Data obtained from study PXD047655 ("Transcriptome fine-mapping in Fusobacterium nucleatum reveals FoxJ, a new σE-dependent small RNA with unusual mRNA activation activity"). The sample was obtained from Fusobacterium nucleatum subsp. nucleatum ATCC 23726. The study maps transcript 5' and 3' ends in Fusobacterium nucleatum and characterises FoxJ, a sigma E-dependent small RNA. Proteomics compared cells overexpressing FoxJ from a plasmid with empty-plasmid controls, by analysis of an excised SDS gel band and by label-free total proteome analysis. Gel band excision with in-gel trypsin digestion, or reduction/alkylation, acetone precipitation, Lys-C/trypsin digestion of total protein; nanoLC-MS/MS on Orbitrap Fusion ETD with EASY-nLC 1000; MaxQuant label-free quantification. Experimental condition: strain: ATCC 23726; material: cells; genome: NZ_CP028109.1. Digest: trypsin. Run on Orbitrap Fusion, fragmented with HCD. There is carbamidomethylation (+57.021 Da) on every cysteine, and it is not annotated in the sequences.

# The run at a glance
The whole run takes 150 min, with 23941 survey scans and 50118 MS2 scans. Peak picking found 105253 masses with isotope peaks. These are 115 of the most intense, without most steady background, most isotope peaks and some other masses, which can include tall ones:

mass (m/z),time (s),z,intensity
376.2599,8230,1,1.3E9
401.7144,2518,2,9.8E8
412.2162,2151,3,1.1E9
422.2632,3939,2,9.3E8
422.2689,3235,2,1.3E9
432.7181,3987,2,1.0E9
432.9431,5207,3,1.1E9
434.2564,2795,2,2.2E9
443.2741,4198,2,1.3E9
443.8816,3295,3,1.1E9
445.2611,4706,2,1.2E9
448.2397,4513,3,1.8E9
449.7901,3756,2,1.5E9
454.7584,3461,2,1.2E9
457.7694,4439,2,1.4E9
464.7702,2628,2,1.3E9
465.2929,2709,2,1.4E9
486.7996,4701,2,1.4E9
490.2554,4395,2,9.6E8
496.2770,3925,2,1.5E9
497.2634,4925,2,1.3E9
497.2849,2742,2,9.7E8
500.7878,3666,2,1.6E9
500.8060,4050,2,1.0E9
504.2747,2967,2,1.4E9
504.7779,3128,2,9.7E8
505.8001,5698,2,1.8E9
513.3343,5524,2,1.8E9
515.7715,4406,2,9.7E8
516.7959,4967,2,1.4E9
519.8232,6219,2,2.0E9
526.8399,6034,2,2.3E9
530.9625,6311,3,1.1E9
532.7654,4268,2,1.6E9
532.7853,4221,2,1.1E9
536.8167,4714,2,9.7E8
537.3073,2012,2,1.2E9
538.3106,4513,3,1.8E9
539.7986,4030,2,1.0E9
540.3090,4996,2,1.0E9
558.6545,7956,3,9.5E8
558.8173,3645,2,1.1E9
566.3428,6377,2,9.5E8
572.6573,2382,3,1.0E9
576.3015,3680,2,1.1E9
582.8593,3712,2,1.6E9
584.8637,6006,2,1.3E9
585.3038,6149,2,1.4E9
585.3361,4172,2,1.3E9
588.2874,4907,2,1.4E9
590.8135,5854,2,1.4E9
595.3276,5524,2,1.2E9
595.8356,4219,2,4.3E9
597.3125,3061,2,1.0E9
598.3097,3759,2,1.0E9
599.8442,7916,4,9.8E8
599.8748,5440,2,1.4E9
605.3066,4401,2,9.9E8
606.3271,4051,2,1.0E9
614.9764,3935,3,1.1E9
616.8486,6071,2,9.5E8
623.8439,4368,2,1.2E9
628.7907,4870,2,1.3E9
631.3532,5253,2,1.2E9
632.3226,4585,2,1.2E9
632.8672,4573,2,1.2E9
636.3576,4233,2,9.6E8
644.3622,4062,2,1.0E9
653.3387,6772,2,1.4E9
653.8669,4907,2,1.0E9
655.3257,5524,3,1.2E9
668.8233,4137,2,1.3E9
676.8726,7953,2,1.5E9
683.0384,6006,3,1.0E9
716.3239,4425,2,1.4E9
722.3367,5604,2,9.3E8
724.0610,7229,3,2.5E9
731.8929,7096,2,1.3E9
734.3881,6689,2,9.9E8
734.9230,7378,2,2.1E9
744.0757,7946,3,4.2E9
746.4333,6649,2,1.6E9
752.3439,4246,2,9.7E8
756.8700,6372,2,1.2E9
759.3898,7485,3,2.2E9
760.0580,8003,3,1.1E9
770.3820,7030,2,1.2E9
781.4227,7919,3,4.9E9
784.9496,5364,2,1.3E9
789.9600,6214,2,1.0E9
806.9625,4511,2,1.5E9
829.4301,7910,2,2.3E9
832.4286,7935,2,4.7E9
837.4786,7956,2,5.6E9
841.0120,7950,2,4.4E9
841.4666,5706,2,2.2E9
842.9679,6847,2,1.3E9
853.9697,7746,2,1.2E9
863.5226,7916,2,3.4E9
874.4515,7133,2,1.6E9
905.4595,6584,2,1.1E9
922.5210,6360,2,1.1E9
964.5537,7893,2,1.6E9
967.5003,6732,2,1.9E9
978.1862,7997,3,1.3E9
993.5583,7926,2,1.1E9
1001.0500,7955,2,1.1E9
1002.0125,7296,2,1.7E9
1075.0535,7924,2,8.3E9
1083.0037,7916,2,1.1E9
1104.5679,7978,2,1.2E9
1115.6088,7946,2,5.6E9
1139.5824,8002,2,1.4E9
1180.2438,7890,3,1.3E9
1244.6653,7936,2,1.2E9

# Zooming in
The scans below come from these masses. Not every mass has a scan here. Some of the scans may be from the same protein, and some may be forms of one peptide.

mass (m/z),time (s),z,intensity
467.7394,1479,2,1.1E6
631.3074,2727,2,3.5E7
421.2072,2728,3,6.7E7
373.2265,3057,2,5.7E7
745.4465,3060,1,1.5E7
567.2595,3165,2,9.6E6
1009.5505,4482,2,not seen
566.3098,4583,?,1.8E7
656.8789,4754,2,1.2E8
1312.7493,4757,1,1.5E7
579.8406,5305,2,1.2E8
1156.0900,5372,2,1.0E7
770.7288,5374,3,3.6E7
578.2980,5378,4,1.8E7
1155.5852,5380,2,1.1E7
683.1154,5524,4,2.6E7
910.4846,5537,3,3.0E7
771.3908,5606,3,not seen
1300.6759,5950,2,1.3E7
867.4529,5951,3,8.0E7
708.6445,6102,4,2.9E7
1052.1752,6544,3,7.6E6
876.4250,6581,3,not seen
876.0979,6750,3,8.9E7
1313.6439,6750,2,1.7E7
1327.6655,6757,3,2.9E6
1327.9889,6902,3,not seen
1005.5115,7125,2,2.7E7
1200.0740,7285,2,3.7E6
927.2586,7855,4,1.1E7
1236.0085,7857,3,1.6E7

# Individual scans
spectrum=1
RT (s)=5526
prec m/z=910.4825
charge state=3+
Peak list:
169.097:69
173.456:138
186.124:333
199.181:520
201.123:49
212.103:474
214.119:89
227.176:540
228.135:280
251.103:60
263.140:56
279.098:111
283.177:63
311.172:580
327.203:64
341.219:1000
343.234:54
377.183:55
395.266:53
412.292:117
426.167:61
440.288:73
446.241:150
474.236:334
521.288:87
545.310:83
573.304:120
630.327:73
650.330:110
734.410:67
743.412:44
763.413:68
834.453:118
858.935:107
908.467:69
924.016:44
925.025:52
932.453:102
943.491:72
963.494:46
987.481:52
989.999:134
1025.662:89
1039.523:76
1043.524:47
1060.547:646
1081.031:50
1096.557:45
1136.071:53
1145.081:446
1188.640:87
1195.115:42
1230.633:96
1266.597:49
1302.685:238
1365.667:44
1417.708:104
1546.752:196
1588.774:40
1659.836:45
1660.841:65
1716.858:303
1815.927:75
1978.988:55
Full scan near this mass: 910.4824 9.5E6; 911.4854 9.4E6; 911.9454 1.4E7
Peak assignments: 521.288: y_4, 650.330: y_5 +E, 763.413: y_6 +I, 834.453: y_7 +A, 963.494: y_8 +E, 1060.547: y_9 +P, 1188.640: y_10 +K, 1302.685: y_11 +N, 1417.708: y_12 +D, 1546.752: y_13 +E, 1659.836: y_14 +I, 1716.858: y_15 +G, 858.935: y_15++, 1815.927: y_16 +V, 908.467: y_16++, 1978.988: y_17 +Y, 989.999: y_17++, 1096.557: y_19++ +NV, 1145.081: y_20++ +P, 227.176: b_2 +IL, 341.219: b_3 +N, 440.288: b_4 +V, 1043.524: y_9-NH3, 1136.071: y_20-H2O++, 199.181: a_2, 412.292: a_4, 186.124: int. NV-CO, 212.103: int. PN, 214.119: int. NV, 228.135: int. LN, 263.140: int. VY, 311.172: int. NVP, 327.203: int. LNV, 377.183: int. NVY, 474.236: int. PNVY, 573.304: int. PNVYV, 630.327: int. PNVYVG, 1660.841: y_14 13C
Proposed sequence: ILNVPNVYVGIEDNKPEAIESMRK with an M+1 precursor, probability 80%; alternatively ILNVPDVYVGIEDNKPEAIESMRK, probability 10%
Different peptides fit this precursor.
Protein: Ion-translocating oxidoreductase complex subunit C (rnfC, D5RF80), if the peptide is right

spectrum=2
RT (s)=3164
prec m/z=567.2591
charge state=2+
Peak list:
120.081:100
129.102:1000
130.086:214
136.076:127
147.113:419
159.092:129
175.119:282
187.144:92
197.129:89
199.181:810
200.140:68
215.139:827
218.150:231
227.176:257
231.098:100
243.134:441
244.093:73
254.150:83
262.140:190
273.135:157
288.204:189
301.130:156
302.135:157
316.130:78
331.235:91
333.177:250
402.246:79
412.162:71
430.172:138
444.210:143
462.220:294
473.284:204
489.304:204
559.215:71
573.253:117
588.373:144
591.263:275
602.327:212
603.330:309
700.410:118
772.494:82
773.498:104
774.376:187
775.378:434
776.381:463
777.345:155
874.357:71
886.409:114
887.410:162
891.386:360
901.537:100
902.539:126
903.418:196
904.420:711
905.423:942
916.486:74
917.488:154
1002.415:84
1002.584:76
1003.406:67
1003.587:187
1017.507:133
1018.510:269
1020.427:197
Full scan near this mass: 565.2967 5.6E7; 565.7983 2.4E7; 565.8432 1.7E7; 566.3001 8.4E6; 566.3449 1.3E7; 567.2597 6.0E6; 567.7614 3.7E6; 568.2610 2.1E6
Peak assignments: 147.113: y_1 +K, 262.140: y_2 +D, 333.177: y_3 +A, 462.220: y_4 +E, 591.263: y_5 +E, 777.345: y_6 +W, 891.386: y_7 +N, 1020.427: y_8 +E, 243.134: b_2 +IE, 129.102: y_1-H2O, 130.086: y_1-NH3, 444.210: y_4-H2O, 573.253: y_5-H2O, 874.357: y_7-NH3, 1002.415: y_8-H2O, 1003.406: y_8-NH3, 215.139: a_2, 412.162: int. ENW-H2O, 430.172: int. ENW, 559.215: int. ENWE, 159.092: W immonium
Proposed sequence: IENWEEADK, probability 99%
Protein: Ion-translocating oxidoreductase complex subunit C (rnfC, D5RF80)

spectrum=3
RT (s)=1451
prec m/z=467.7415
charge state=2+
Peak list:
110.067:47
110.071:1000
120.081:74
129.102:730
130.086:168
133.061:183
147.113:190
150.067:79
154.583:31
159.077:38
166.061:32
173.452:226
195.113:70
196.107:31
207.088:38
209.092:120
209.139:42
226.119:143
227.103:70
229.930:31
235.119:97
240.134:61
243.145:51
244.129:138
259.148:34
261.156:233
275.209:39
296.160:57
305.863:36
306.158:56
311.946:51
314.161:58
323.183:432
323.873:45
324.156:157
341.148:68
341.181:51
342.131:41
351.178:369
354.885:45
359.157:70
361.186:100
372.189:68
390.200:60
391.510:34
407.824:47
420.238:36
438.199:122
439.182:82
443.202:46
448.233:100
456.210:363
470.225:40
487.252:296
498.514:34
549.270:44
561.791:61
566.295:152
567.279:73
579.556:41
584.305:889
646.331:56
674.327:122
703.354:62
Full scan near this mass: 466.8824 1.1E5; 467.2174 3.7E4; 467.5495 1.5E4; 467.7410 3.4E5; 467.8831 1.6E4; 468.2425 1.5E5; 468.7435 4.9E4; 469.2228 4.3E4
Peak assignments: 147.113: y_1 +K, 261.156: y_2 +N, 390.200: y_3 +E, 487.252: y_4 +P, 244.129: y_4++, 584.305: y_5 +P, 361.186: y_6++ +H, 351.178: b_4, 448.233: b_5 +P, 674.327: b_7 +PE, 129.102: y_1-H2O, 130.086: y_1-NH3, 243.145: y_2-H2O, 372.189: y_3-H2O, 470.225: y_4-NH3, 566.295: y_5-H2O, 567.279: y_5-NH3, 703.354: y_6-H2O, 196.107: b_3-H2O, 323.183: a_4, 420.238: a_5, 646.331: a_7, 195.113: int. PP, 209.092: int. PE-H2O, 227.103: int. PE, 235.119: int. HP, 324.156: int. PPE, 341.148: int. PEN, 438.199: int. PPEN, 110.071: H immonium
Proposed sequence: GGVHPPENK, probability 99%
Protein: Ion-translocating oxidoreductase complex subunit C (rnfC, D5RF80)

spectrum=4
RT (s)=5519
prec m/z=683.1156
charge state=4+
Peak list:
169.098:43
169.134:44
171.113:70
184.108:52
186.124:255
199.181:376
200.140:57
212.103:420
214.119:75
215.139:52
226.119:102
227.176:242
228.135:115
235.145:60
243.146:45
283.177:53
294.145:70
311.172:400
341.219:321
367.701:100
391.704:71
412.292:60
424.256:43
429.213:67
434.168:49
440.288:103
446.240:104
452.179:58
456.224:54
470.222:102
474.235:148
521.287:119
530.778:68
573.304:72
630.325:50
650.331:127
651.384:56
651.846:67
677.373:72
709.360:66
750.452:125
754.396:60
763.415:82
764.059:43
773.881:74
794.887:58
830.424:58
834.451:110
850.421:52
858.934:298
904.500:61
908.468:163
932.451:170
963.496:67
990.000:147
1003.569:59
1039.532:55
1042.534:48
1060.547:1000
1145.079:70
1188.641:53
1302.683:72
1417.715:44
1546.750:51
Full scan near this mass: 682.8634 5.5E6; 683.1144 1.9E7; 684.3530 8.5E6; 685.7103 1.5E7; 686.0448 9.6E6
Peak assignments: 521.287: y_4, 650.331: y_5 +E, 763.415: y_6 +I, 834.451: y_7 +A, 963.496: y_8 +E, 1060.547: y_9 +P, 530.778: y_9++, 1188.641: y_10 +K, 1302.683: y_11 +N, 651.846: y_11++, 1417.715: y_12 +D, 709.360: y_12++, 1546.750: y_13 +E, 773.881: y_13++, 830.424: y_14++ +I, 858.934: y_15++ +G, 908.468: y_16++ +V, 990.000: y_17++ +Y, 1039.532: y_18++ +V, 1145.079: y_20++ +PN, 227.176: b_2 +IL, 341.219: b_3 +N, 440.288: b_4 +V, 651.384: b_6 +PN, 750.452: b_7 +V, 1042.534: y_9-H2O, 850.421: y_15-NH3++, 199.181: a_2, 412.292: a_4, 171.113: int. GI, 184.108: int. PN-CO, 186.124: int. NV-CO, 200.140: int. LN-CO, 212.103: int. PN, 214.119: int. NV, 228.135: int. LN, 243.146: int. NK, 311.172: int. NVP, 424.256: int. LNVP, 474.235: int. PNVY, 573.304: int. PNVYV, 630.325: int. PNVYVG
Proposed sequence: ILNVPNVYVGIEDNKPEAIESMRK with an M+1 precursor, probability 90%
Protein: Ion-translocating oxidoreductase complex subunit C (rnfC, D5RF80)

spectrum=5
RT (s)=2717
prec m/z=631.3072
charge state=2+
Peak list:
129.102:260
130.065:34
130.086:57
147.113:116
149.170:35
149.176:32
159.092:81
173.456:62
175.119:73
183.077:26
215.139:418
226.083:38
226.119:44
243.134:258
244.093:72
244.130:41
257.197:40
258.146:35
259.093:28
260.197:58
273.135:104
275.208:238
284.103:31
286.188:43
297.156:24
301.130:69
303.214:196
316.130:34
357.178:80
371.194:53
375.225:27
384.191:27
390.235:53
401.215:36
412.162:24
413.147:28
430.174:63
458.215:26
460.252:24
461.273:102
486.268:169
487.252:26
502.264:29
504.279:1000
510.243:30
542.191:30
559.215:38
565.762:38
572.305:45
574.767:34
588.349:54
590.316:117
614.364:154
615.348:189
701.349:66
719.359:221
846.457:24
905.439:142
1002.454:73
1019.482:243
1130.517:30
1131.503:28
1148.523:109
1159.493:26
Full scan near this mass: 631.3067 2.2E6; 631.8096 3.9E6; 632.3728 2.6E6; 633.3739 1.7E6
Compared with scan 2, the neutral mass is about 128.10 Da heavier. Recurring here: scan 2's b_2 and y_1. Shifted by that mass: scan 2's y_2 to 390.235 (y_3 here), y_3 to 461.273 (y_4 here), y_4 to 590.316 (y_5 here), y_5 to 719.359 (y_6 here), y_6 to 905.439 (y_7 here).
Peak assignments: 147.113: y_1 +K, 275.208: y_2 +K, 390.235: y_3 +D, 461.273: y_4 +A, 590.316: y_5 +E, 719.359: y_6 +E, 905.439: y_7 +W, 1019.482: y_8 +N, 510.243: y_8++, 1148.523: y_9 +E, 574.767: y_9++, 243.134: b_2 +IE, 357.178: b_3 +N, 129.102: y_1-H2O, 130.086: y_1-NH3, 257.197: y_2-H2O, 572.305: y_5-H2O, 701.349: y_6-H2O, 1002.454: y_8-NH3, 1130.517: y_9-H2O, 1131.503: y_9-NH3, 565.762: y_9-H2O++, 215.139: a_2, 226.083: int. EN-H2O, 244.093: int. EN, 244.130: int. DK, 259.093: int. EE, 273.135: int. NW-CO, 301.130: int. NW, 316.130: int. WE, 412.162: int. ENW-H2O, 430.174: int. ENW, 559.215: int. ENWE, 159.092: W immonium
Proposed sequence: IENWEEADKK, probability 99%
Protein: Ion-translocating oxidoreductase complex subunit C (rnfC, D5RF80)

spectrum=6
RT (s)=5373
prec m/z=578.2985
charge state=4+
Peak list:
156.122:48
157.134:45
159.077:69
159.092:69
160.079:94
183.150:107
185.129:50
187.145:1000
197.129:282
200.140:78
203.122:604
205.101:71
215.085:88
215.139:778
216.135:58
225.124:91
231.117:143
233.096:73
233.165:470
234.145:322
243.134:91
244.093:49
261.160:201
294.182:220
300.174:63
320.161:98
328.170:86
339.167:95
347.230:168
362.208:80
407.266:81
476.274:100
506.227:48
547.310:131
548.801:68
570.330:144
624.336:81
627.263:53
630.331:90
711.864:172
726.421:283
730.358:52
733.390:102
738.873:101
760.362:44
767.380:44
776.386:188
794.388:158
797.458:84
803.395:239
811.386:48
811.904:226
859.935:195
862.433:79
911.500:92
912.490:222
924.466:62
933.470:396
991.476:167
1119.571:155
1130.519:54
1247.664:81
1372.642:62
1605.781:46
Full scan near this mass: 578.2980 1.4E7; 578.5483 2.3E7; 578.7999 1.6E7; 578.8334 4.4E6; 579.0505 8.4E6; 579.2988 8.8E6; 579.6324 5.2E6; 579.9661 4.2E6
Peak assignments: 234.145: y_2 +SK, 347.230: y_3 +L, 476.274: y_4 +E, 547.310: y_5 +A, 733.390: y_6 +W, 862.433: y_7 +E, 991.476: y_8 +E, 1119.571: y_9 +K, 1247.664: y_10 +K, 624.336: y_10++, 738.873: y_12++ +ND, 1605.781: y_13 +E, 803.395: y_13++, 859.935: y_14++ +I, 933.470: y_15++ +F, 231.117: b_2 +VM, 216.135: y_2-H2O, 730.358: y_12-NH3++, 794.388: y_13-H2O++, 924.466: y_15-H2O++, 203.122: a_2, 362.208: int. TIF, 159.092: W immonium
Proposed sequence: VMTIFIENDKKEEWAELSK, probability 99%
Protein: Ion-translocating oxidoreductase complex subunit C (rnfC, D5RF80)

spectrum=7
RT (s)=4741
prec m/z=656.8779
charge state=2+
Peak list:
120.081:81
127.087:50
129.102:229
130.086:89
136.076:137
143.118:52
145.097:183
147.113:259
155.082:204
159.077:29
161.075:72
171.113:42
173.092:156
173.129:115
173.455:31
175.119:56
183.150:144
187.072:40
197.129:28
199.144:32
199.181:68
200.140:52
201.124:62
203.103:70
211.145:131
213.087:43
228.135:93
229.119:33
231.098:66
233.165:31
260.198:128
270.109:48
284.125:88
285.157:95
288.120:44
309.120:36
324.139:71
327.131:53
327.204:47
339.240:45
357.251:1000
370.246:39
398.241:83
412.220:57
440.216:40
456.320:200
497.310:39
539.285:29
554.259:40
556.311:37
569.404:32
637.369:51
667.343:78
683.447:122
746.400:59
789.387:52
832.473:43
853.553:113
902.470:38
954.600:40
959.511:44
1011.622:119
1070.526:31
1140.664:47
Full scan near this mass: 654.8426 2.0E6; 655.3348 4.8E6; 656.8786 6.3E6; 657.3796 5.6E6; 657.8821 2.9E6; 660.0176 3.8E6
Peak assignments: 147.113: y_1 +K, 260.198: y_2 +L, 357.251: y_3 +P, 456.320: y_4 +V, 569.404: y_5 +I, 683.447: y_6 +N, 853.553: y_8 +GI, 954.600: y_9 +T, 1011.622: y_10 +G, 1140.664: y_11 +E, 173.092: b_2 +AT, 129.102: y_1-H2O, 130.086: y_1-NH3, 339.240: y_3-H2O, 497.310: y_10-H2O++, 155.082: b_2-H2O, 284.125: b_3-H2O, 145.097: a_2, 143.118: int. GI-CO, 159.077: int. GT, 171.113: int. GI, 183.150: int. PL-CO, 187.072: int. EG, 197.129: int. VP, 200.140: int. IN-CO, 203.103: int. TE-CO, 211.145: int. PL, 213.087: int. TE-H2O, 228.135: int. IN, 231.098: int. TE, 270.109: int. TEG-H2O, 285.157: int. GIN, 288.120: int. TEG, 327.204: int. NIV, 398.241: int. GINI
Proposed sequence: ATEGTGINIVPLK, probability 99%
Protein: Ion-translocating oxidoreductase complex subunit C (rnfC, D5RF80)

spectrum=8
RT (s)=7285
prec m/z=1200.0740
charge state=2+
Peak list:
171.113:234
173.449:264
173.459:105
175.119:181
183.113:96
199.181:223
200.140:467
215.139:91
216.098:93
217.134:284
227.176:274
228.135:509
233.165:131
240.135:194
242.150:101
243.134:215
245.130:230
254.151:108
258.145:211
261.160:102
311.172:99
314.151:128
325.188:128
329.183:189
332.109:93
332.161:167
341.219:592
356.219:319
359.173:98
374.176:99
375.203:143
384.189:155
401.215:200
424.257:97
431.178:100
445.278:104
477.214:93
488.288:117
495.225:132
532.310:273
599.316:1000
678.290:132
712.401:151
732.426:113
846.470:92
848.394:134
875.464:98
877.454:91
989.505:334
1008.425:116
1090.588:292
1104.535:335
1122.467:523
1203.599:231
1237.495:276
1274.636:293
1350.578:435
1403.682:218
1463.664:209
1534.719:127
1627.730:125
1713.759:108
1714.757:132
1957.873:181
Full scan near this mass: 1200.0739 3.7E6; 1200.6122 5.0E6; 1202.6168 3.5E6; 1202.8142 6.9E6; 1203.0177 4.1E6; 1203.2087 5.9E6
Peak assignments: 678.290: y_5, 848.394: y_7 +GI, 1008.425: y_8 +C, 1122.467: y_9 +N, 1237.495: y_10 +D, 1350.578: y_11 +L, 1463.664: y_12 +I, 1713.759: y_14 +SY, 1957.873: y_16 +PF, 171.113: b_2 +VA, 341.219: b_4 +IG, 424.257: b_5-H2O, 1534.719: b_14-NH3, 242.150: int. AIG, 314.151: int. PFS-H2O, 332.161: int. PFS, 495.225: int. PFSY, 1714.757: y_14 13C
Proposed sequence: VAIGTPFSYILDNCGINREEM, probability 98%
Protein: Ion-translocating oxidoreductase complex subunit C (rnfC, D5RF80)

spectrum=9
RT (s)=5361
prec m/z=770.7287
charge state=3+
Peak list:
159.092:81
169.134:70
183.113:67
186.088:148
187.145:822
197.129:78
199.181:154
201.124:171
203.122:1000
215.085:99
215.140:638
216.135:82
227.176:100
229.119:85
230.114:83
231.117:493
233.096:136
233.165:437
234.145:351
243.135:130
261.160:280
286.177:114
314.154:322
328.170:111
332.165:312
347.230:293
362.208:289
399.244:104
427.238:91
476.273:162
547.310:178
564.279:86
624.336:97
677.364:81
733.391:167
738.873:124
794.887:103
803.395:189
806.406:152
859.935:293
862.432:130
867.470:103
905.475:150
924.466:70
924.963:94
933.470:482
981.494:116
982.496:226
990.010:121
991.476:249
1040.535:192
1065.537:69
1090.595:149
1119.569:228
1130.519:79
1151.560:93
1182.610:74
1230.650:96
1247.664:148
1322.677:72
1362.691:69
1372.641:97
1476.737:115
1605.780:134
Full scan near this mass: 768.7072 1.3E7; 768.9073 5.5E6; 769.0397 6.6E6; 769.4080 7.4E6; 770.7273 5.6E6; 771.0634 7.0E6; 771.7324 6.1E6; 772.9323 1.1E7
The same neutral mass as scan 6, in a different charge state and at about the same time. Shared peaks include scan 6's y_9, y_10, y_10++, y_12++, y_13, y_13++, y_14++ and y_15++.
Peak assignments: 234.145: y_2 +SK, 347.230: y_3 +L, 476.273: y_4 +E, 547.310: y_5 +A, 733.391: y_6 +W, 862.432: y_7 +E, 991.476: y_8 +E, 1119.569: y_9 +K, 1247.664: y_10 +K, 624.336: y_10++, 1362.691: y_11 +D, 1476.737: y_12 +N, 738.873: y_12++, 1605.780: y_13 +E, 803.395: y_13++, 859.935: y_14++ +I, 933.470: y_15++ +F, 990.010: y_16++ +I, 1040.535: y_17++ +T, 231.117: b_2 +VM, 332.165: b_3 +T, 216.135: y_2-H2O, 1230.650: y_10-NH3, 794.887: y_13-NH3++, 924.466: y_15-H2O++, 924.963: y_15-NH3++, 981.494: y_16-NH3++, 314.154: b_3-H2O, 427.238: b_4-H2O, 203.122: a_2, 183.113: int. LS-H2O, 187.145: int. TI-CO, 197.129: int. TI-H2O, 201.124: int. LS, 215.085: int. MT-H2O, 215.140: int. TI, 233.096: int. MT, 233.165: int. IF-CO, 243.135: int. IE, 261.160: int. IF, 362.208: int. TIF, 159.092: W immonium
Proposed sequence: VMTIFIENDKKEEWAELSK, probability 99%
Protein: Ion-translocating oxidoreductase complex subunit C (rnfC, D5RF80)

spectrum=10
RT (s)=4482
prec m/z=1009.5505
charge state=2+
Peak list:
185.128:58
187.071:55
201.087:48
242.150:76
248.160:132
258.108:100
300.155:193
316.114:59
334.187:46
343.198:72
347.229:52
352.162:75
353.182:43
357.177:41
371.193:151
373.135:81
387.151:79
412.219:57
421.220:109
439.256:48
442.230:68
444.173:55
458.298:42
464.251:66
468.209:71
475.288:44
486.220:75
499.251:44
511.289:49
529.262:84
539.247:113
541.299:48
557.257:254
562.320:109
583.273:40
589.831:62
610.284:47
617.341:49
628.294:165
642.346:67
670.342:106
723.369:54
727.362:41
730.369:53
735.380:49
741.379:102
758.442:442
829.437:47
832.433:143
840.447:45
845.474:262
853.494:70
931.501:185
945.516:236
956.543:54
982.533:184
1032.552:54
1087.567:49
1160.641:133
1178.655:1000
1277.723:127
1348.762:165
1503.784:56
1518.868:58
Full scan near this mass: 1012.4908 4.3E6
Peak assignments: 248.160: y_2 +TK, 347.229: y_3 +V, 475.288: y_5 +GA, 562.320: y_6 +S, 758.442: y_8 +PV, 845.474: y_9 +S, 982.533: y_10 +H, 1178.655: y_12 +PV, 589.831: y_12++, 1277.723: y_13 +V, 1348.762: y_14 +A, 1518.868: y_16 +GL, 185.128: b_2 +IA, 300.155: b_3 +D, 371.193: b_4 +A, 557.257: b_6 +EG, 670.342: b_7 +L, 741.379: b_8 +A, 840.447: b_9 +V, 1160.641: y_12-H2O, 353.182: b_4-H2O, 539.247: b_6-H2O, 723.369: b_8-H2O, 343.198: a_4, 529.262: a_6, 642.346: a_7, 187.071: int. AD, 201.087: int. AE, 242.150: int. GLA, 258.108: int. ADA, 316.114: int. DAE, 334.187: int. PVH, 373.135: int. DAEG, 387.151: int. ADAE, 412.219: int. PVSGA, 421.220: int. PVHS, 511.289: int. PVSGAV, 617.341: int. PVHSPV
Proposed sequence: IADAEGLAVPVHSPVSGAVTK, probability 99%
Protein: Ion-translocating oxidoreductase complex subunit C (rnfC, D5RF80)

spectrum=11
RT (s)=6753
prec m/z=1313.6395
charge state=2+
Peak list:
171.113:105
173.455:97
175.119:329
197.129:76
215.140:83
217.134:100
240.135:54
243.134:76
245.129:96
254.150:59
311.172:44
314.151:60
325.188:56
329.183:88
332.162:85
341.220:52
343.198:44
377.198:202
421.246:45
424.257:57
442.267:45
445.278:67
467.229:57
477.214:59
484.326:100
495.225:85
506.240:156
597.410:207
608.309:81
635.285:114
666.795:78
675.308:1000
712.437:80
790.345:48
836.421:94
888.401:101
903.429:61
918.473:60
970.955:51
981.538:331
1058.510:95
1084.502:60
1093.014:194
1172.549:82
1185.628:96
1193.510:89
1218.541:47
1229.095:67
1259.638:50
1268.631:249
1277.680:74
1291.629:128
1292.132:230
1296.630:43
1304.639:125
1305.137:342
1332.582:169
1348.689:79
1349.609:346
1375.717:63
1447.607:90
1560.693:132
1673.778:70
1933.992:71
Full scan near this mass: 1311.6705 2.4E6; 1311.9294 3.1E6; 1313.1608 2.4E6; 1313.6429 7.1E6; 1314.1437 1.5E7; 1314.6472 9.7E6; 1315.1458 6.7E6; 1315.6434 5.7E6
Against scan 8, the neutral mass is about 227.13 Da heavier. Recurring here: that scan's b_2 and b_4. Moved by the same mass: scan 8's y_9 to 1349.609 (y_11 here).
Peak assignments: 175.119: y_1 +R, 377.198: y_3 +MA, 506.240: y_4 +E, 635.285: y_5 +E, 1349.609: y_11, 675.308: y_11++, 970.955: y_16++, 1093.014: y_18++ +PF, 171.113: b_2 +VA, 341.220: b_4 +IG, 442.267: b_5 +T, 1277.680: b_12, 888.401: y_7-NH3, 1058.510: y_9-NH3, 1218.541: y_10-NH3, 1332.582: y_11-NH3, 666.795: y_11-NH3++, 1447.607: y_12-NH3, 1560.693: y_13-NH3, 1673.778: y_14-NH3, 1084.502: y_18-NH3++, 424.257: b_5-H2O, 918.473: b_9-H2O, 1304.639: parent-H2O++, 1305.137: parent-NH3++, 217.134: int. PF-CO, 245.129: int. PF, 314.151: int. PFS-H2O, 332.162: int. PFS, 343.198: int. AIGT, 495.225: int. PFSY, 608.309: int. PFSYI
Proposed sequence: VAIGTPFSYILDNCGINREEMAR, probability 90%
Protein: Ion-translocating oxidoreductase complex subunit C (rnfC, D5RF80)

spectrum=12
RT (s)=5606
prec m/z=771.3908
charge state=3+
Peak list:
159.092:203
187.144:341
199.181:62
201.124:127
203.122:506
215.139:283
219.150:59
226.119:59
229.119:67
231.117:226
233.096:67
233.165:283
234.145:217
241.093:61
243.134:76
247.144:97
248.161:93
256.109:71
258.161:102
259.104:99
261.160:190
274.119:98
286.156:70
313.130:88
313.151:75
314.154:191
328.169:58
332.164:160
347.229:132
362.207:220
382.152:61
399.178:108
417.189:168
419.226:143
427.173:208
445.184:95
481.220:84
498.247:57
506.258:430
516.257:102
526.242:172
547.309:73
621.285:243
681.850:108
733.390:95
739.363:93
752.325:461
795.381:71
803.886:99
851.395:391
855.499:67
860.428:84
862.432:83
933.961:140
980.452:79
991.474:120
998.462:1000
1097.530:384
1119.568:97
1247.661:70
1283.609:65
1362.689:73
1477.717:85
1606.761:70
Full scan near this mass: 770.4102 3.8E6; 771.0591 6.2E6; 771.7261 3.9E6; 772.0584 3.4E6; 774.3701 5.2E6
Peak assignments: 234.145: y_2 +SK, 347.229: y_3 +L, 547.309: y_5 +AE, 733.390: y_6 +W, 862.432: y_7 +E, 991.474: y_8 +E, 1119.568: y_9 +K, 1247.661: y_10 +K, 1362.689: y_11 +D, 681.850: y_11++, 159.092: W immonium
Proposed sequence: VM[Oxidation]TVFIENDKKEEWAELSK, probability 90%
Protein: a variant or close relative of Ion-translocating oxidoreductase complex subunit C (rnfC, D5RF80)

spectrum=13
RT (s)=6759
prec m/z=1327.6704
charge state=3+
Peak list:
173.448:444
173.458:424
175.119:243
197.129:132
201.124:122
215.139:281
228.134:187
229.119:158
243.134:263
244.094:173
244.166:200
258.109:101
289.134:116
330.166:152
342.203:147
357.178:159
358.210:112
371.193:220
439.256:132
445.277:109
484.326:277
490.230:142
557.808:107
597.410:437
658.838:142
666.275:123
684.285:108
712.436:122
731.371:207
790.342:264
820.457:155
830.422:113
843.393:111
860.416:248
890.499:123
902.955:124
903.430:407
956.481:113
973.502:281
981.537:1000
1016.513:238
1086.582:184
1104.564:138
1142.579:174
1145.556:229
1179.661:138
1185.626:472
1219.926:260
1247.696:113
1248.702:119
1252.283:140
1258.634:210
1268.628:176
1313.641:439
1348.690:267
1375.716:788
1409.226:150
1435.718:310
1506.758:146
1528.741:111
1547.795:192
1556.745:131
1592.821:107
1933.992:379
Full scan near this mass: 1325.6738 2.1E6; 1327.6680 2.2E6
Peak assignments: 244.166: y_2 +PK, 358.210: y_3 +N, 731.371: y_6 +MLE, 557.808: y_9++ +NRL, 658.838: y_11++ +SD, 902.955: y_15++, 228.134: b_2 +LN
Proposed sequence: LNPPPNTKLDSLILNGAECEPYLN[Deamidated]SDNRLMLENPK, probability 25%; alternatively LNPPPNTKLDSLILNGAECEPYLNSDNRLMLENPK with an M+1 precursor, probability 25%
Either deamidation, or the instrument picked a heavier isotope.
Protein: a variant or close relative of Ion-translocating oxidoreductase complex subunit C (rnfC, D5RF80), if the peptide is right

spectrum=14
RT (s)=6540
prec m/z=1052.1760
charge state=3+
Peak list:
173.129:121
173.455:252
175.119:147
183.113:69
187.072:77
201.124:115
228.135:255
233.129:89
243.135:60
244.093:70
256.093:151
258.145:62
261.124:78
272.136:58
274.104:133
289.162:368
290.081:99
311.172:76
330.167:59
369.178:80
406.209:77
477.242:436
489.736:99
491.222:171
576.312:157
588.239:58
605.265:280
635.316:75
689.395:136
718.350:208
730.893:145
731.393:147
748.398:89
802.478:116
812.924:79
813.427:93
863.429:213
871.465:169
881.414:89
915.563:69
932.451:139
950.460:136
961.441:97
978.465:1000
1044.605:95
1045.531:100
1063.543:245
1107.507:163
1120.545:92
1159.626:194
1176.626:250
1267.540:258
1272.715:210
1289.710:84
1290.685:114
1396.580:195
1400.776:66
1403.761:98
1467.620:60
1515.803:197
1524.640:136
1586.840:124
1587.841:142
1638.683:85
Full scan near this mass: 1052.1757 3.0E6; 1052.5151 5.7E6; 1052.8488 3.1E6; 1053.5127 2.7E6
Peak assignments: 175.119: y_1 +R, 289.162: y_2 +N, 491.222: y_4 +SD, 605.265: y_5 +N, 718.350: y_6 +L, 881.414: y_7 +Y, 978.465: y_8 +P, 489.736: y_8++, 1107.507: y_9 +E, 1267.540: y_10 +C, 1396.580: y_11 +E, 1467.620: y_12 +A, 1524.640: y_13 +G, 1638.683: y_14 +N, 228.135: b_2 +LN, 1403.761: b_13, 272.136: y_2-NH3, 588.239: y_5-NH3, 961.441: y_8-NH3, 173.129: int. SL-CO, 183.113: int. SL-H2O, 201.124: int. SL, 233.129: int. PY-CO, 261.124: int. PY, 290.081: int. EC, 406.209: int. NPPP, 635.316: int. PPPNTQ
Proposed sequence: LNPPPNTQLDSLILNGAECEPYLNSDNR, probability 99%
Protein: Ion-translocating oxidoreductase complex subunit C (rnfC, D5RF80)

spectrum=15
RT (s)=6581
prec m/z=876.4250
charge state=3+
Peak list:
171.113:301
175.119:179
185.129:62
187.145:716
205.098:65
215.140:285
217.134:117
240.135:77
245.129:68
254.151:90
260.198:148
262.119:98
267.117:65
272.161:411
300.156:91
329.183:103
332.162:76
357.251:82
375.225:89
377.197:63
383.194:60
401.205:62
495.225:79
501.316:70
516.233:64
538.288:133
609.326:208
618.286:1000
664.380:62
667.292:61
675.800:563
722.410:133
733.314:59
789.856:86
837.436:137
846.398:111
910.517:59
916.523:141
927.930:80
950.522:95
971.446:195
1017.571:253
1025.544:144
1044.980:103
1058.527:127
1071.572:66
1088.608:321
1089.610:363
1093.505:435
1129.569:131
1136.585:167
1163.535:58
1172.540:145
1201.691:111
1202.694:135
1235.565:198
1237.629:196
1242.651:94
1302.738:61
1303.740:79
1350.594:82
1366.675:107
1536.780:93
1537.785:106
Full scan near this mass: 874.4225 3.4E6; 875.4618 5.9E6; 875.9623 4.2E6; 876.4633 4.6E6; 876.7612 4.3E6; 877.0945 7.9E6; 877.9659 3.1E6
Compared with scan 11, the neutral mass is about 0.99 Da heavier. The peaks in common include that scan's b_2, y_1 and y_3. Shifted by that mass, divided by the ion's charge: that scan's y_11 to 1350.594, y_11++ to 675.800, y_16++ to 971.446, y_18++ to 1093.505.
Peak assignments: 175.119: y_1 +R, 377.197: y_3 +MA, 1235.565: y_10, 618.286: y_10++, 1350.594: y_11 +N[Deamidated], 675.800: y_11++, 733.314: y_12++ +D, 789.856: y_13++ +L, 846.398: y_14++ +I, 927.930: y_15++ +Y, 971.446: y_16++ +S, 1044.980: y_17++ +F, 1093.505: y_18++ +P, 1172.540: y_20++ +GT, 171.113: b_2 +VA, 667.292: y_11-NH3++, 1163.535: y_20-H2O++, 254.151: int. IGT-H2O, 272.161: int. IGT, 332.162: int. PFS, 495.225: int. PFSY
Proposed sequence: VAIGTPFSYILDN[Deamidated]CGINREEMAR, probability 98%
Protein: Ion-translocating oxidoreductase complex subunit C (rnfC, D5RF80)

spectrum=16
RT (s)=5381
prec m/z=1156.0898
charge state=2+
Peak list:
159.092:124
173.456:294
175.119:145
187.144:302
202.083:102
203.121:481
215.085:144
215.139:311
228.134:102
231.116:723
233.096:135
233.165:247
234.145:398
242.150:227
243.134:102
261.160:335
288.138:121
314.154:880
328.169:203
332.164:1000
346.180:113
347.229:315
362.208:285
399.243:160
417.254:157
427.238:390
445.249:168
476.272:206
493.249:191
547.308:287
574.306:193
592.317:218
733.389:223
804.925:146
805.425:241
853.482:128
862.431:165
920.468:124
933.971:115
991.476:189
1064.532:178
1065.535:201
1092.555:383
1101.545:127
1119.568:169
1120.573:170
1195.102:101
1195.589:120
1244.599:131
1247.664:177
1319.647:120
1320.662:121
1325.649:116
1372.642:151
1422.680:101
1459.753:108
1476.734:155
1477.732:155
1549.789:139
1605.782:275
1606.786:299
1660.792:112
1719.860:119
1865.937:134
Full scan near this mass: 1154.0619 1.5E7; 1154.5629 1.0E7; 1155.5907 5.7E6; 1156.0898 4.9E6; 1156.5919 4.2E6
Peak assignments: 234.145: y_2 +SK, 347.229: y_3 +L, 476.272: y_4 +E, 547.308: y_5 +A, 733.389: y_6 +W, 862.431: y_7 +E, 991.476: y_8 +E, 1119.568: y_9 +K, 1247.664: y_10 +K, 1476.734: y_12 +ND, 1605.782: y_13 +E, 1865.937: y_15 +FI, 231.116: b_2 +VM, 332.164: b_3 +T, 445.249: b_4 +I, 592.317: b_5 +F, 314.154: b_3-H2O, 427.238: b_4-H2O, 574.306: b_5-H2O, 203.121: a_2, 417.254: a_4, 187.144: int. TI-CO, 215.085: int. MT-H2O, 215.139: int. TI, 233.096: int. MT, 233.165: int. IF-CO, 243.134: int. IE, 261.160: int. IF, 328.169: int. MTI-H2O, 346.180: int. MTI, 362.208: int. TIF, 493.249: int. MTIF, 159.092: W immonium, 1120.573: y_9 13C, 1477.732: y_12 13C, 1606.786: y_13 13C
Proposed sequence: VMTIFIENDKKEEWAELSK with an M+1 precursor, probability 90%
Protein: Ion-translocating oxidoreductase complex subunit C (rnfC, D5RF80)

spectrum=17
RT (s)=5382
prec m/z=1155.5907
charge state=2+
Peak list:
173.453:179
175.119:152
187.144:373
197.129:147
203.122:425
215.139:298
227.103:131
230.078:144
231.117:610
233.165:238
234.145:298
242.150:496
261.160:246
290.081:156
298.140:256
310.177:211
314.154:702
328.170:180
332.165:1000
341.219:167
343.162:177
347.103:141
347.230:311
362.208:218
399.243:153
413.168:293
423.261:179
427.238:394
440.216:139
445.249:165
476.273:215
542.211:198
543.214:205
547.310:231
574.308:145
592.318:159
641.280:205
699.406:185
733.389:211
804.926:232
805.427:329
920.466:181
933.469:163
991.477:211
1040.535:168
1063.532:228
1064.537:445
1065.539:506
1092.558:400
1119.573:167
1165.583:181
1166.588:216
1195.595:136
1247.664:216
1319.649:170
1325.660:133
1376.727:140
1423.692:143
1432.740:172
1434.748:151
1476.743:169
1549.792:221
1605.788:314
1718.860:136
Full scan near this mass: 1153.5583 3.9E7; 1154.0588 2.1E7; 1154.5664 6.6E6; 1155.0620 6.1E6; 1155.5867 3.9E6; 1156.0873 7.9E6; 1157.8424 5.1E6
Same neutral mass as scan 6, at another charge and at about the same time. Recurring here: that scan's y_4, y_5, y_6, y_8, y_9, y_10, y_13 and y_15++.
Peak assignments: 234.145: y_2 +SK, 347.230: y_3 +L, 476.273: y_4 +E, 547.310: y_5 +A, 733.389: y_6 +W, 991.477: y_8 +EE, 1119.573: y_9 +K, 1247.664: y_10 +K, 1476.743: y_12 +ND, 1605.788: y_13 +E, 1718.860: y_14 +I, 933.469: y_15++ +F, 1040.535: y_17++ +TI, 231.117: b_2 +VM, 332.165: b_3 +T, 445.249: b_4 +I, 592.318: b_5 +F, 314.154: b_3-H2O, 427.238: b_4-H2O, 574.308: b_5-H2O, 203.122: a_2, 187.144: int. TI-CO, 197.129: int. TI-H2O, 215.139: int. TI, 230.078: int. ND, 233.165: int. IF-CO, 261.160: int. IF, 362.208: int. TIF
Proposed sequence: VMTIFIENDKKEEWAELSK, probability 99%
Protein: Ion-translocating oxidoreductase complex subunit C (rnfC, D5RF80)

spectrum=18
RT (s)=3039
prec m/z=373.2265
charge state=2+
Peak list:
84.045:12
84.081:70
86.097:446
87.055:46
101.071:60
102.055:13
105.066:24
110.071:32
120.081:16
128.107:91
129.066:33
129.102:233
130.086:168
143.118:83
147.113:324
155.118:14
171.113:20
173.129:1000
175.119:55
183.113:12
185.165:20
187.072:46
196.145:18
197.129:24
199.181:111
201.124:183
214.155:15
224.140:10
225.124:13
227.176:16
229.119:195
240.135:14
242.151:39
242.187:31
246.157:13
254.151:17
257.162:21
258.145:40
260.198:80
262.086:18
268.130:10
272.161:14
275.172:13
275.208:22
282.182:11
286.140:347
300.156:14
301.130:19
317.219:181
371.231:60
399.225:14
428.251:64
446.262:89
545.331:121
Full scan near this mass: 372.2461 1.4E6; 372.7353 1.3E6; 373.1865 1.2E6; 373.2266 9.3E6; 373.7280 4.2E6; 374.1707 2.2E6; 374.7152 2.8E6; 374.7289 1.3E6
Peak assignments: 147.113: y_1 +K, 260.198: y_2 +I, 317.219: y_3 +G, 446.262: y_4 +E, 545.331: y_5 +V, 201.124: b_2 +SI, 129.102: y_1-H2O, 130.086: y_1-NH3, 242.187: y_2-H2O, 428.251: y_4-H2O, 183.113: b_2-H2O, 282.182: b_3-H2O, 173.129: a_2, 143.118: int. GI-CO, 171.113: int. GI, 187.072: int. EG, 229.119: int. VE, 268.130: int. VEG-H2O, 286.140: int. VEG, 300.156: int. EGI, 399.225: int. IVEG, 84.045: E-H2O immonium, 84.081: K-NH3 immonium, 86.097: L/I immonium, 102.055: E immonium
Proposed sequence: SIVEGIK, probability 99%
Protein: Ion-translocating oxidoreductase complex subunit C (rnfC, D5RF80)

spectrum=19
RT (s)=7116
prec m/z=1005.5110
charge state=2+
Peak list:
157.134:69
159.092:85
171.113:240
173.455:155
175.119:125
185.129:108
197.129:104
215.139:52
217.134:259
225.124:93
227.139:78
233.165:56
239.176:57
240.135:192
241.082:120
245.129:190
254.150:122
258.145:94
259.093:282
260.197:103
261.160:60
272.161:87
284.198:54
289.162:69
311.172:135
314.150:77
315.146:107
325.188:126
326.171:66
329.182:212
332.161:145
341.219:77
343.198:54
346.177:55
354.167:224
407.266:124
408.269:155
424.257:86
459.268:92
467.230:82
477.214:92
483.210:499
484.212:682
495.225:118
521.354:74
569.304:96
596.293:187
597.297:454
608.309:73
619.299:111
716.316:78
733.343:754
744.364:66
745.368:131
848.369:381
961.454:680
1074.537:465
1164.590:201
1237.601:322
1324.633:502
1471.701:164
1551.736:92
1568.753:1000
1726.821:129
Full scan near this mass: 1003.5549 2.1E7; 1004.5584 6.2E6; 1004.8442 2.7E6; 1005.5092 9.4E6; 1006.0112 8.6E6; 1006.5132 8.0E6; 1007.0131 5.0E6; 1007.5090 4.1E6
Against scan 8, this peptide measures about 389.13 Da lighter. Shared peaks include scan 8's b_2 and b_4. Moved by the same mass: scan 8's y_5 to 289.162 (y_2 here), y_7 to 459.268 (y_4 here), y_8 to 619.299 (y_5 here), y_9 to 733.343 (y_6 here), y_10 to 848.369 (y_7 here).
Peak assignments: 175.119: y_1 +R, 289.162: y_2 +N, 459.268: y_4 +GI, 619.299: y_5 +C, 733.343: y_6 +N, 848.369: y_7 +D, 961.454: y_8 +L, 1074.537: y_9 +I, 1237.601: y_10 +Y, 1324.633: y_11 +S, 1471.701: y_12 +F, 1568.753: y_13 +P, 1726.821: y_15 +GT, 171.113: b_2 +VA, 284.198: b_3 +I, 341.219: b_4 +G, 716.316: y_6-NH3, 424.257: b_5-H2O, 157.134: int. AI-CO, 185.129: int. AI, 217.134: int. PF-CO, 245.129: int. PF, 254.150: int. IGT-H2O, 272.161: int. IGT, 314.150: int. PFS-H2O, 332.161: int. PFS, 343.198: int. AIGT, 346.177: int. TPF, 495.225: int. PFSY, 608.309: int. PFSYI
Proposed sequence: VAIGTPFSYILDNCGINR, probability 99%
Protein: Ion-translocating oxidoreductase complex subunit C (rnfC, D5RF80)

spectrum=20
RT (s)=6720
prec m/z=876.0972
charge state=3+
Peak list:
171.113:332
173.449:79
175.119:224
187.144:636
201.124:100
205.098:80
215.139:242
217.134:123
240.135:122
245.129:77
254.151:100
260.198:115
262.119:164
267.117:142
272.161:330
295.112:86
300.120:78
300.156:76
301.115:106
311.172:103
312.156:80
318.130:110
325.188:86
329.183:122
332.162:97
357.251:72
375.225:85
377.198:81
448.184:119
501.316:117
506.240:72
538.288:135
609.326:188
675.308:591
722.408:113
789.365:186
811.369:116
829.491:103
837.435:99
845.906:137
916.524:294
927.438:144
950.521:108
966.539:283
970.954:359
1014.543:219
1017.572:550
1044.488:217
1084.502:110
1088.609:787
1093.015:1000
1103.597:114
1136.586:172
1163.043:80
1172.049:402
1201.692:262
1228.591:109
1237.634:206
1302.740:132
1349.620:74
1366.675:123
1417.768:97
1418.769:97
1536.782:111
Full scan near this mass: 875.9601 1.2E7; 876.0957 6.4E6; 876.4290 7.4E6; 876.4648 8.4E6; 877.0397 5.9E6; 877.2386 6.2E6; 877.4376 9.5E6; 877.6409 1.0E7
Same neutral mass as scan 11, in a different charge state. Recurring here: that scan's b_2, y_1, y_3, y_4, y_11, y_11++, y_16++ and y_18++.
Peak assignments: 175.119: y_1 +R, 377.198: y_3 +MA, 506.240: y_4 +E, 1349.620: y_11, 675.308: y_11++, 789.365: y_13++ +LD, 845.906: y_14++ +I, 927.438: y_15++ +Y, 970.954: y_16++ +S, 1044.488: y_17++ +F, 1093.015: y_18++ +P, 1172.049: y_20++ +GT, 1228.591: y_21++ +I, 171.113: b_2 +VA, 1084.502: y_18-NH3++, 1163.043: y_20-H2O++, 254.151: int. IGT-H2O, 272.161: int. IGT, 332.162: int. PFS
Proposed sequence: VAIGTPFSYILDNCGINREEMAR, probability 99%
Protein: Ion-translocating oxidoreductase complex subunit C (rnfC, D5RF80)
Likely also present: FGGADTLATSNTIAAAIR (2+, m/z 875.46): 205.098: b_2, 262.119: b_3, 448.184: b_5, 501.316: y_5, 829.491: y_8, 916.524: y_9, 1017.572: y_10, 1088.609: y_11, 1201.692: y_12, 1302.740: y_13, 1417.768: y_14

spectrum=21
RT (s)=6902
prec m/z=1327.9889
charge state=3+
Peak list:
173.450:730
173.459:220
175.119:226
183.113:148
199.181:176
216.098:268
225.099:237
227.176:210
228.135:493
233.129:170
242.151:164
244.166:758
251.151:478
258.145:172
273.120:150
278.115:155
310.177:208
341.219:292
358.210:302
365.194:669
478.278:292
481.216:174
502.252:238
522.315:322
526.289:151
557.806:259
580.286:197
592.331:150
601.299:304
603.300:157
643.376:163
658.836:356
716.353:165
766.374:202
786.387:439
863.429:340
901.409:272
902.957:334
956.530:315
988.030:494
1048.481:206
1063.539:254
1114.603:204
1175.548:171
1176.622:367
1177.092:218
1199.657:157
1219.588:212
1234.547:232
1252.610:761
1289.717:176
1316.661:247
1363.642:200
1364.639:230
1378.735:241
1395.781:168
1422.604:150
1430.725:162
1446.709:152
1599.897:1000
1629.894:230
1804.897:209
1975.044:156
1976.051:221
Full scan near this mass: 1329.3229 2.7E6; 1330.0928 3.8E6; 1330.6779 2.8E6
Peak assignments: 244.166: y_2 +PK, 358.210: y_3 +N, 1114.603: y_9, 557.806: y_9++, 1316.661: y_11 +SD, 658.836: y_11++, 716.353: y_12++ +N[Deamidated], 1804.897: y_15 +PYL, 902.957: y_15++, 1219.588: y_32+++, 228.135: b_2 +LN
Proposed sequence: LNPPPNTQLDSLILNGAECEPYLN[Deamidated]SDNRLMLENPK with an M+1 precursor, probability 25%; alternatively LNPPPN[Deamidated]TQLDSLILNGAECEPYLNSDNRLMLENPK with an M+1 precursor, probability 20%; alternatively LNPPPNTQLDSLILN[Deamidated]GAECEPYLNSDNRLMLENPK with an M+1 precursor, probability 5%
Protein: Ion-translocating oxidoreductase complex subunit C (rnfC, D5RF80), if the peptide is right

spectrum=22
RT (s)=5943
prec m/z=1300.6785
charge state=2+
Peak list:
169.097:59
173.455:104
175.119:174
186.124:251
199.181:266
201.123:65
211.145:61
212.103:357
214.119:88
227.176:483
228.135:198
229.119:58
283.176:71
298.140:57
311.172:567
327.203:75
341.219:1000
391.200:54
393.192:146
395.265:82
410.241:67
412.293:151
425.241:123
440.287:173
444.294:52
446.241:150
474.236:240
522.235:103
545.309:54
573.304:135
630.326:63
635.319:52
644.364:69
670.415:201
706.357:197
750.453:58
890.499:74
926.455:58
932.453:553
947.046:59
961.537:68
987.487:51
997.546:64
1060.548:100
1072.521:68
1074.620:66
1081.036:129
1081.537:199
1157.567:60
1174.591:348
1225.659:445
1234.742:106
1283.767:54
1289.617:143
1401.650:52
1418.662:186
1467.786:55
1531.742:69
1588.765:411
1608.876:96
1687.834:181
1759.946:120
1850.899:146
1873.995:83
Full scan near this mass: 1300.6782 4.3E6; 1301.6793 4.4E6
Peak assignments: 175.119: y_1 +R, 393.192: y_3 +SM, 522.235: y_4 +E, 635.319: y_5 +I, 706.357: y_6 +A, 932.453: y_8 +PE, 1060.548: y_9 +K, 1174.591: y_10 +N, 1289.617: y_11 +D, 1418.662: y_12 +E, 1531.742: y_13 +I, 1588.765: y_14 +G, 1687.834: y_15 +V, 1850.899: y_16 +Y, 1081.036: y_19++ +PNV, 227.176: b_2 +IL, 341.219: b_3 +N, 440.287: b_4 +V, 750.453: b_7 +PNV, 1157.567: y_10-NH3, 1072.521: y_19-NH3++, 199.181: a_2, 412.293: a_4, 186.124: int. NV-CO, 212.103: int. PN, 214.119: int. NV, 228.135: int. LN, 298.140: int. PEA, 311.172: int. NVP, 327.203: int. LNV, 410.241: int. VPNV, 474.236: int. PNVY, 573.304: int. PNVYV, 630.326: int. PNVYVG, 1081.537: y_19++ 13C
Proposed sequence: ILNVPNVYVGIEDNKPEAIESMR, probability 99%
Protein: Ion-translocating oxidoreductase complex subunit C (rnfC, D5RF80)

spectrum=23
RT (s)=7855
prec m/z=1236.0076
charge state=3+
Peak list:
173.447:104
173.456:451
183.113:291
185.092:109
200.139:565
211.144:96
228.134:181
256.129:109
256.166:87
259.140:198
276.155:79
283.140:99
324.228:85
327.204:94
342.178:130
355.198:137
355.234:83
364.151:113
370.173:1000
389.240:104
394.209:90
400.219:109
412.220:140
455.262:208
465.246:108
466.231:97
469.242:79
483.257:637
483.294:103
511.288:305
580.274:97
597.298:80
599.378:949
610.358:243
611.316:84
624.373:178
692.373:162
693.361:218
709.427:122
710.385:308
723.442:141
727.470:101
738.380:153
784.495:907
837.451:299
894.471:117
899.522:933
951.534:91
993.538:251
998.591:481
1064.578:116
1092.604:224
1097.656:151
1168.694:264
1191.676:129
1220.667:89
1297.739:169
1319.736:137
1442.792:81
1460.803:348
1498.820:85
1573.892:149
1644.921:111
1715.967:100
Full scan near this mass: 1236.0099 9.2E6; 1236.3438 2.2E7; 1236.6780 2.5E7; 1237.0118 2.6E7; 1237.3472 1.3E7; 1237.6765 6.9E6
Peak assignments: 276.155: y_2 +EK, 389.240: y_3 +I, 599.378: y_5 +PL, 727.470: y_6 +K, 784.495: y_7 +G, 228.134: b_2 +QV, 412.220: b_4 +PS, 469.242: b_5 +G, 597.298: b_6 +Q, 710.385: b_7 +L, 894.471: b_9 +PS, 1064.578: b_11 +AV, 1220.667: b_13 +GV, 1319.736: b_14 +V, 355.234: y_6-H2O++, 1442.792: y_13-NH3, 394.209: b_4-H2O, 580.274: b_6-NH3, 692.373: b_7-H2O, 693.361: b_7-NH3, 200.139: a_2, 256.129: int. PSA, 256.166: int. VGV, 324.228: int. PLI, 327.204: int. VVQ, 342.178: int. VQN, 355.198: int. PSAV, 364.151: int. YEA, 370.173: int. PSGQ, 483.257: int. PSGQL, 511.288: int. PSAVGV
Proposed sequence: QVPSGQLPSAVGVVVQNTGTAAAIYEAVVNGKPLIEK with an M+1 precursor, probability 90%
Protein: Ion-translocating oxidoreductase complex subunit C (rnfC, D5RF80)

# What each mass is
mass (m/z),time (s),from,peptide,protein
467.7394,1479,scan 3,GGVHPPENK,rnfC
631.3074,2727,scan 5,IENWEEADKK,rnfC
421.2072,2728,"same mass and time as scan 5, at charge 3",IENWEEADKK,rnfC
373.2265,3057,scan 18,SIVEGIK,rnfC
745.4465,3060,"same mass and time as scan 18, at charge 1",SIVEGIK,rnfC
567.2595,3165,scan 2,IENWEEADK,rnfC
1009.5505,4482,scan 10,IADAEGLAVPVHSPVSGAVTK,rnfC
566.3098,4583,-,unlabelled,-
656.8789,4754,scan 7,ATEGTGINIVPLK,rnfC
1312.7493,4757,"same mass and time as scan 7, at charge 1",ATEGTGINIVPLK,rnfC
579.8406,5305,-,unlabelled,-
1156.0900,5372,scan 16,VMTIFIENDKKEEWAELSK with an M+1 precursor,rnfC
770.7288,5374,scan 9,VMTIFIENDKKEEWAELSK,rnfC
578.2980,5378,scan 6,VMTIFIENDKKEEWAELSK,rnfC
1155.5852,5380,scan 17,VMTIFIENDKKEEWAELSK,rnfC
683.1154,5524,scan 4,ILNVPNVYVGIEDNKPEAIESMRK with an M+1 precursor,rnfC
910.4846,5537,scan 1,ILNVPNVYVGIEDNKPEAIESMRK with an M+1 precursor (uncertain),"rnfC, if the peptide is right"
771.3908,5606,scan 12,VM[Oxidation]TVFIENDKKEEWAELSK,a variant or close relative of rnfC
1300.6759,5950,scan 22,ILNVPNVYVGIEDNKPEAIESMR,rnfC
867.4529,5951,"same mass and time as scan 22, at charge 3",ILNVPNVYVGIEDNKPEAIESMR,rnfC
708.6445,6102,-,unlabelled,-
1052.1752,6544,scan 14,LNPPPNTQLDSLILNGAECEPYLNSDNR,rnfC
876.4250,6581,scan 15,VAIGTPFSYILDN[Deamidated]CGINREEMAR,rnfC
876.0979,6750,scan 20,VAIGTPFSYILDNCGINREEMAR,rnfC
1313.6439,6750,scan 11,VAIGTPFSYILDNCGINREEMAR,rnfC
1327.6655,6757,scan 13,LNPPPNTKLDSLILNGAECEPYLN[Deamidated]SDNRLMLENPK (only a guess),"a variant or close relative of rnfC, if the peptide is right"
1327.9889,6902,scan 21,LNPPPNTQLDSLILNGAECEPYLN[Deamidated]SDNRLMLENPK with an M+1 precursor (only a guess),"rnfC, if the peptide is right"
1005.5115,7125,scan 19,VAIGTPFSYILDNCGINR,rnfC
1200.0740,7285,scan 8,VAIGTPFSYILDNCGINREEM,rnfC
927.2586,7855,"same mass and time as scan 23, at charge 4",QVPSGQLPSAVGVVVQNTGTAAAIYEAVVNGKPLIEK with an M+1 precursor,rnfC
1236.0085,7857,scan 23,QVPSGQLPSAVGVVVQNTGTAAAIYEAVVNGKPLIEK with an M+1 precursor,rnfC

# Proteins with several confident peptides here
- Scans 2, 3, 4, 5, 6, 7, 8, 9, 10, 11, 12, 14, 15, 16, 17, 18, 19, 20, 22 and 23: 15 peptides of Ion-translocating oxidoreductase complex subunit C (rnfC, D5RF80) or of its close relatives. Scans 1, 13 and 21 may belong here too.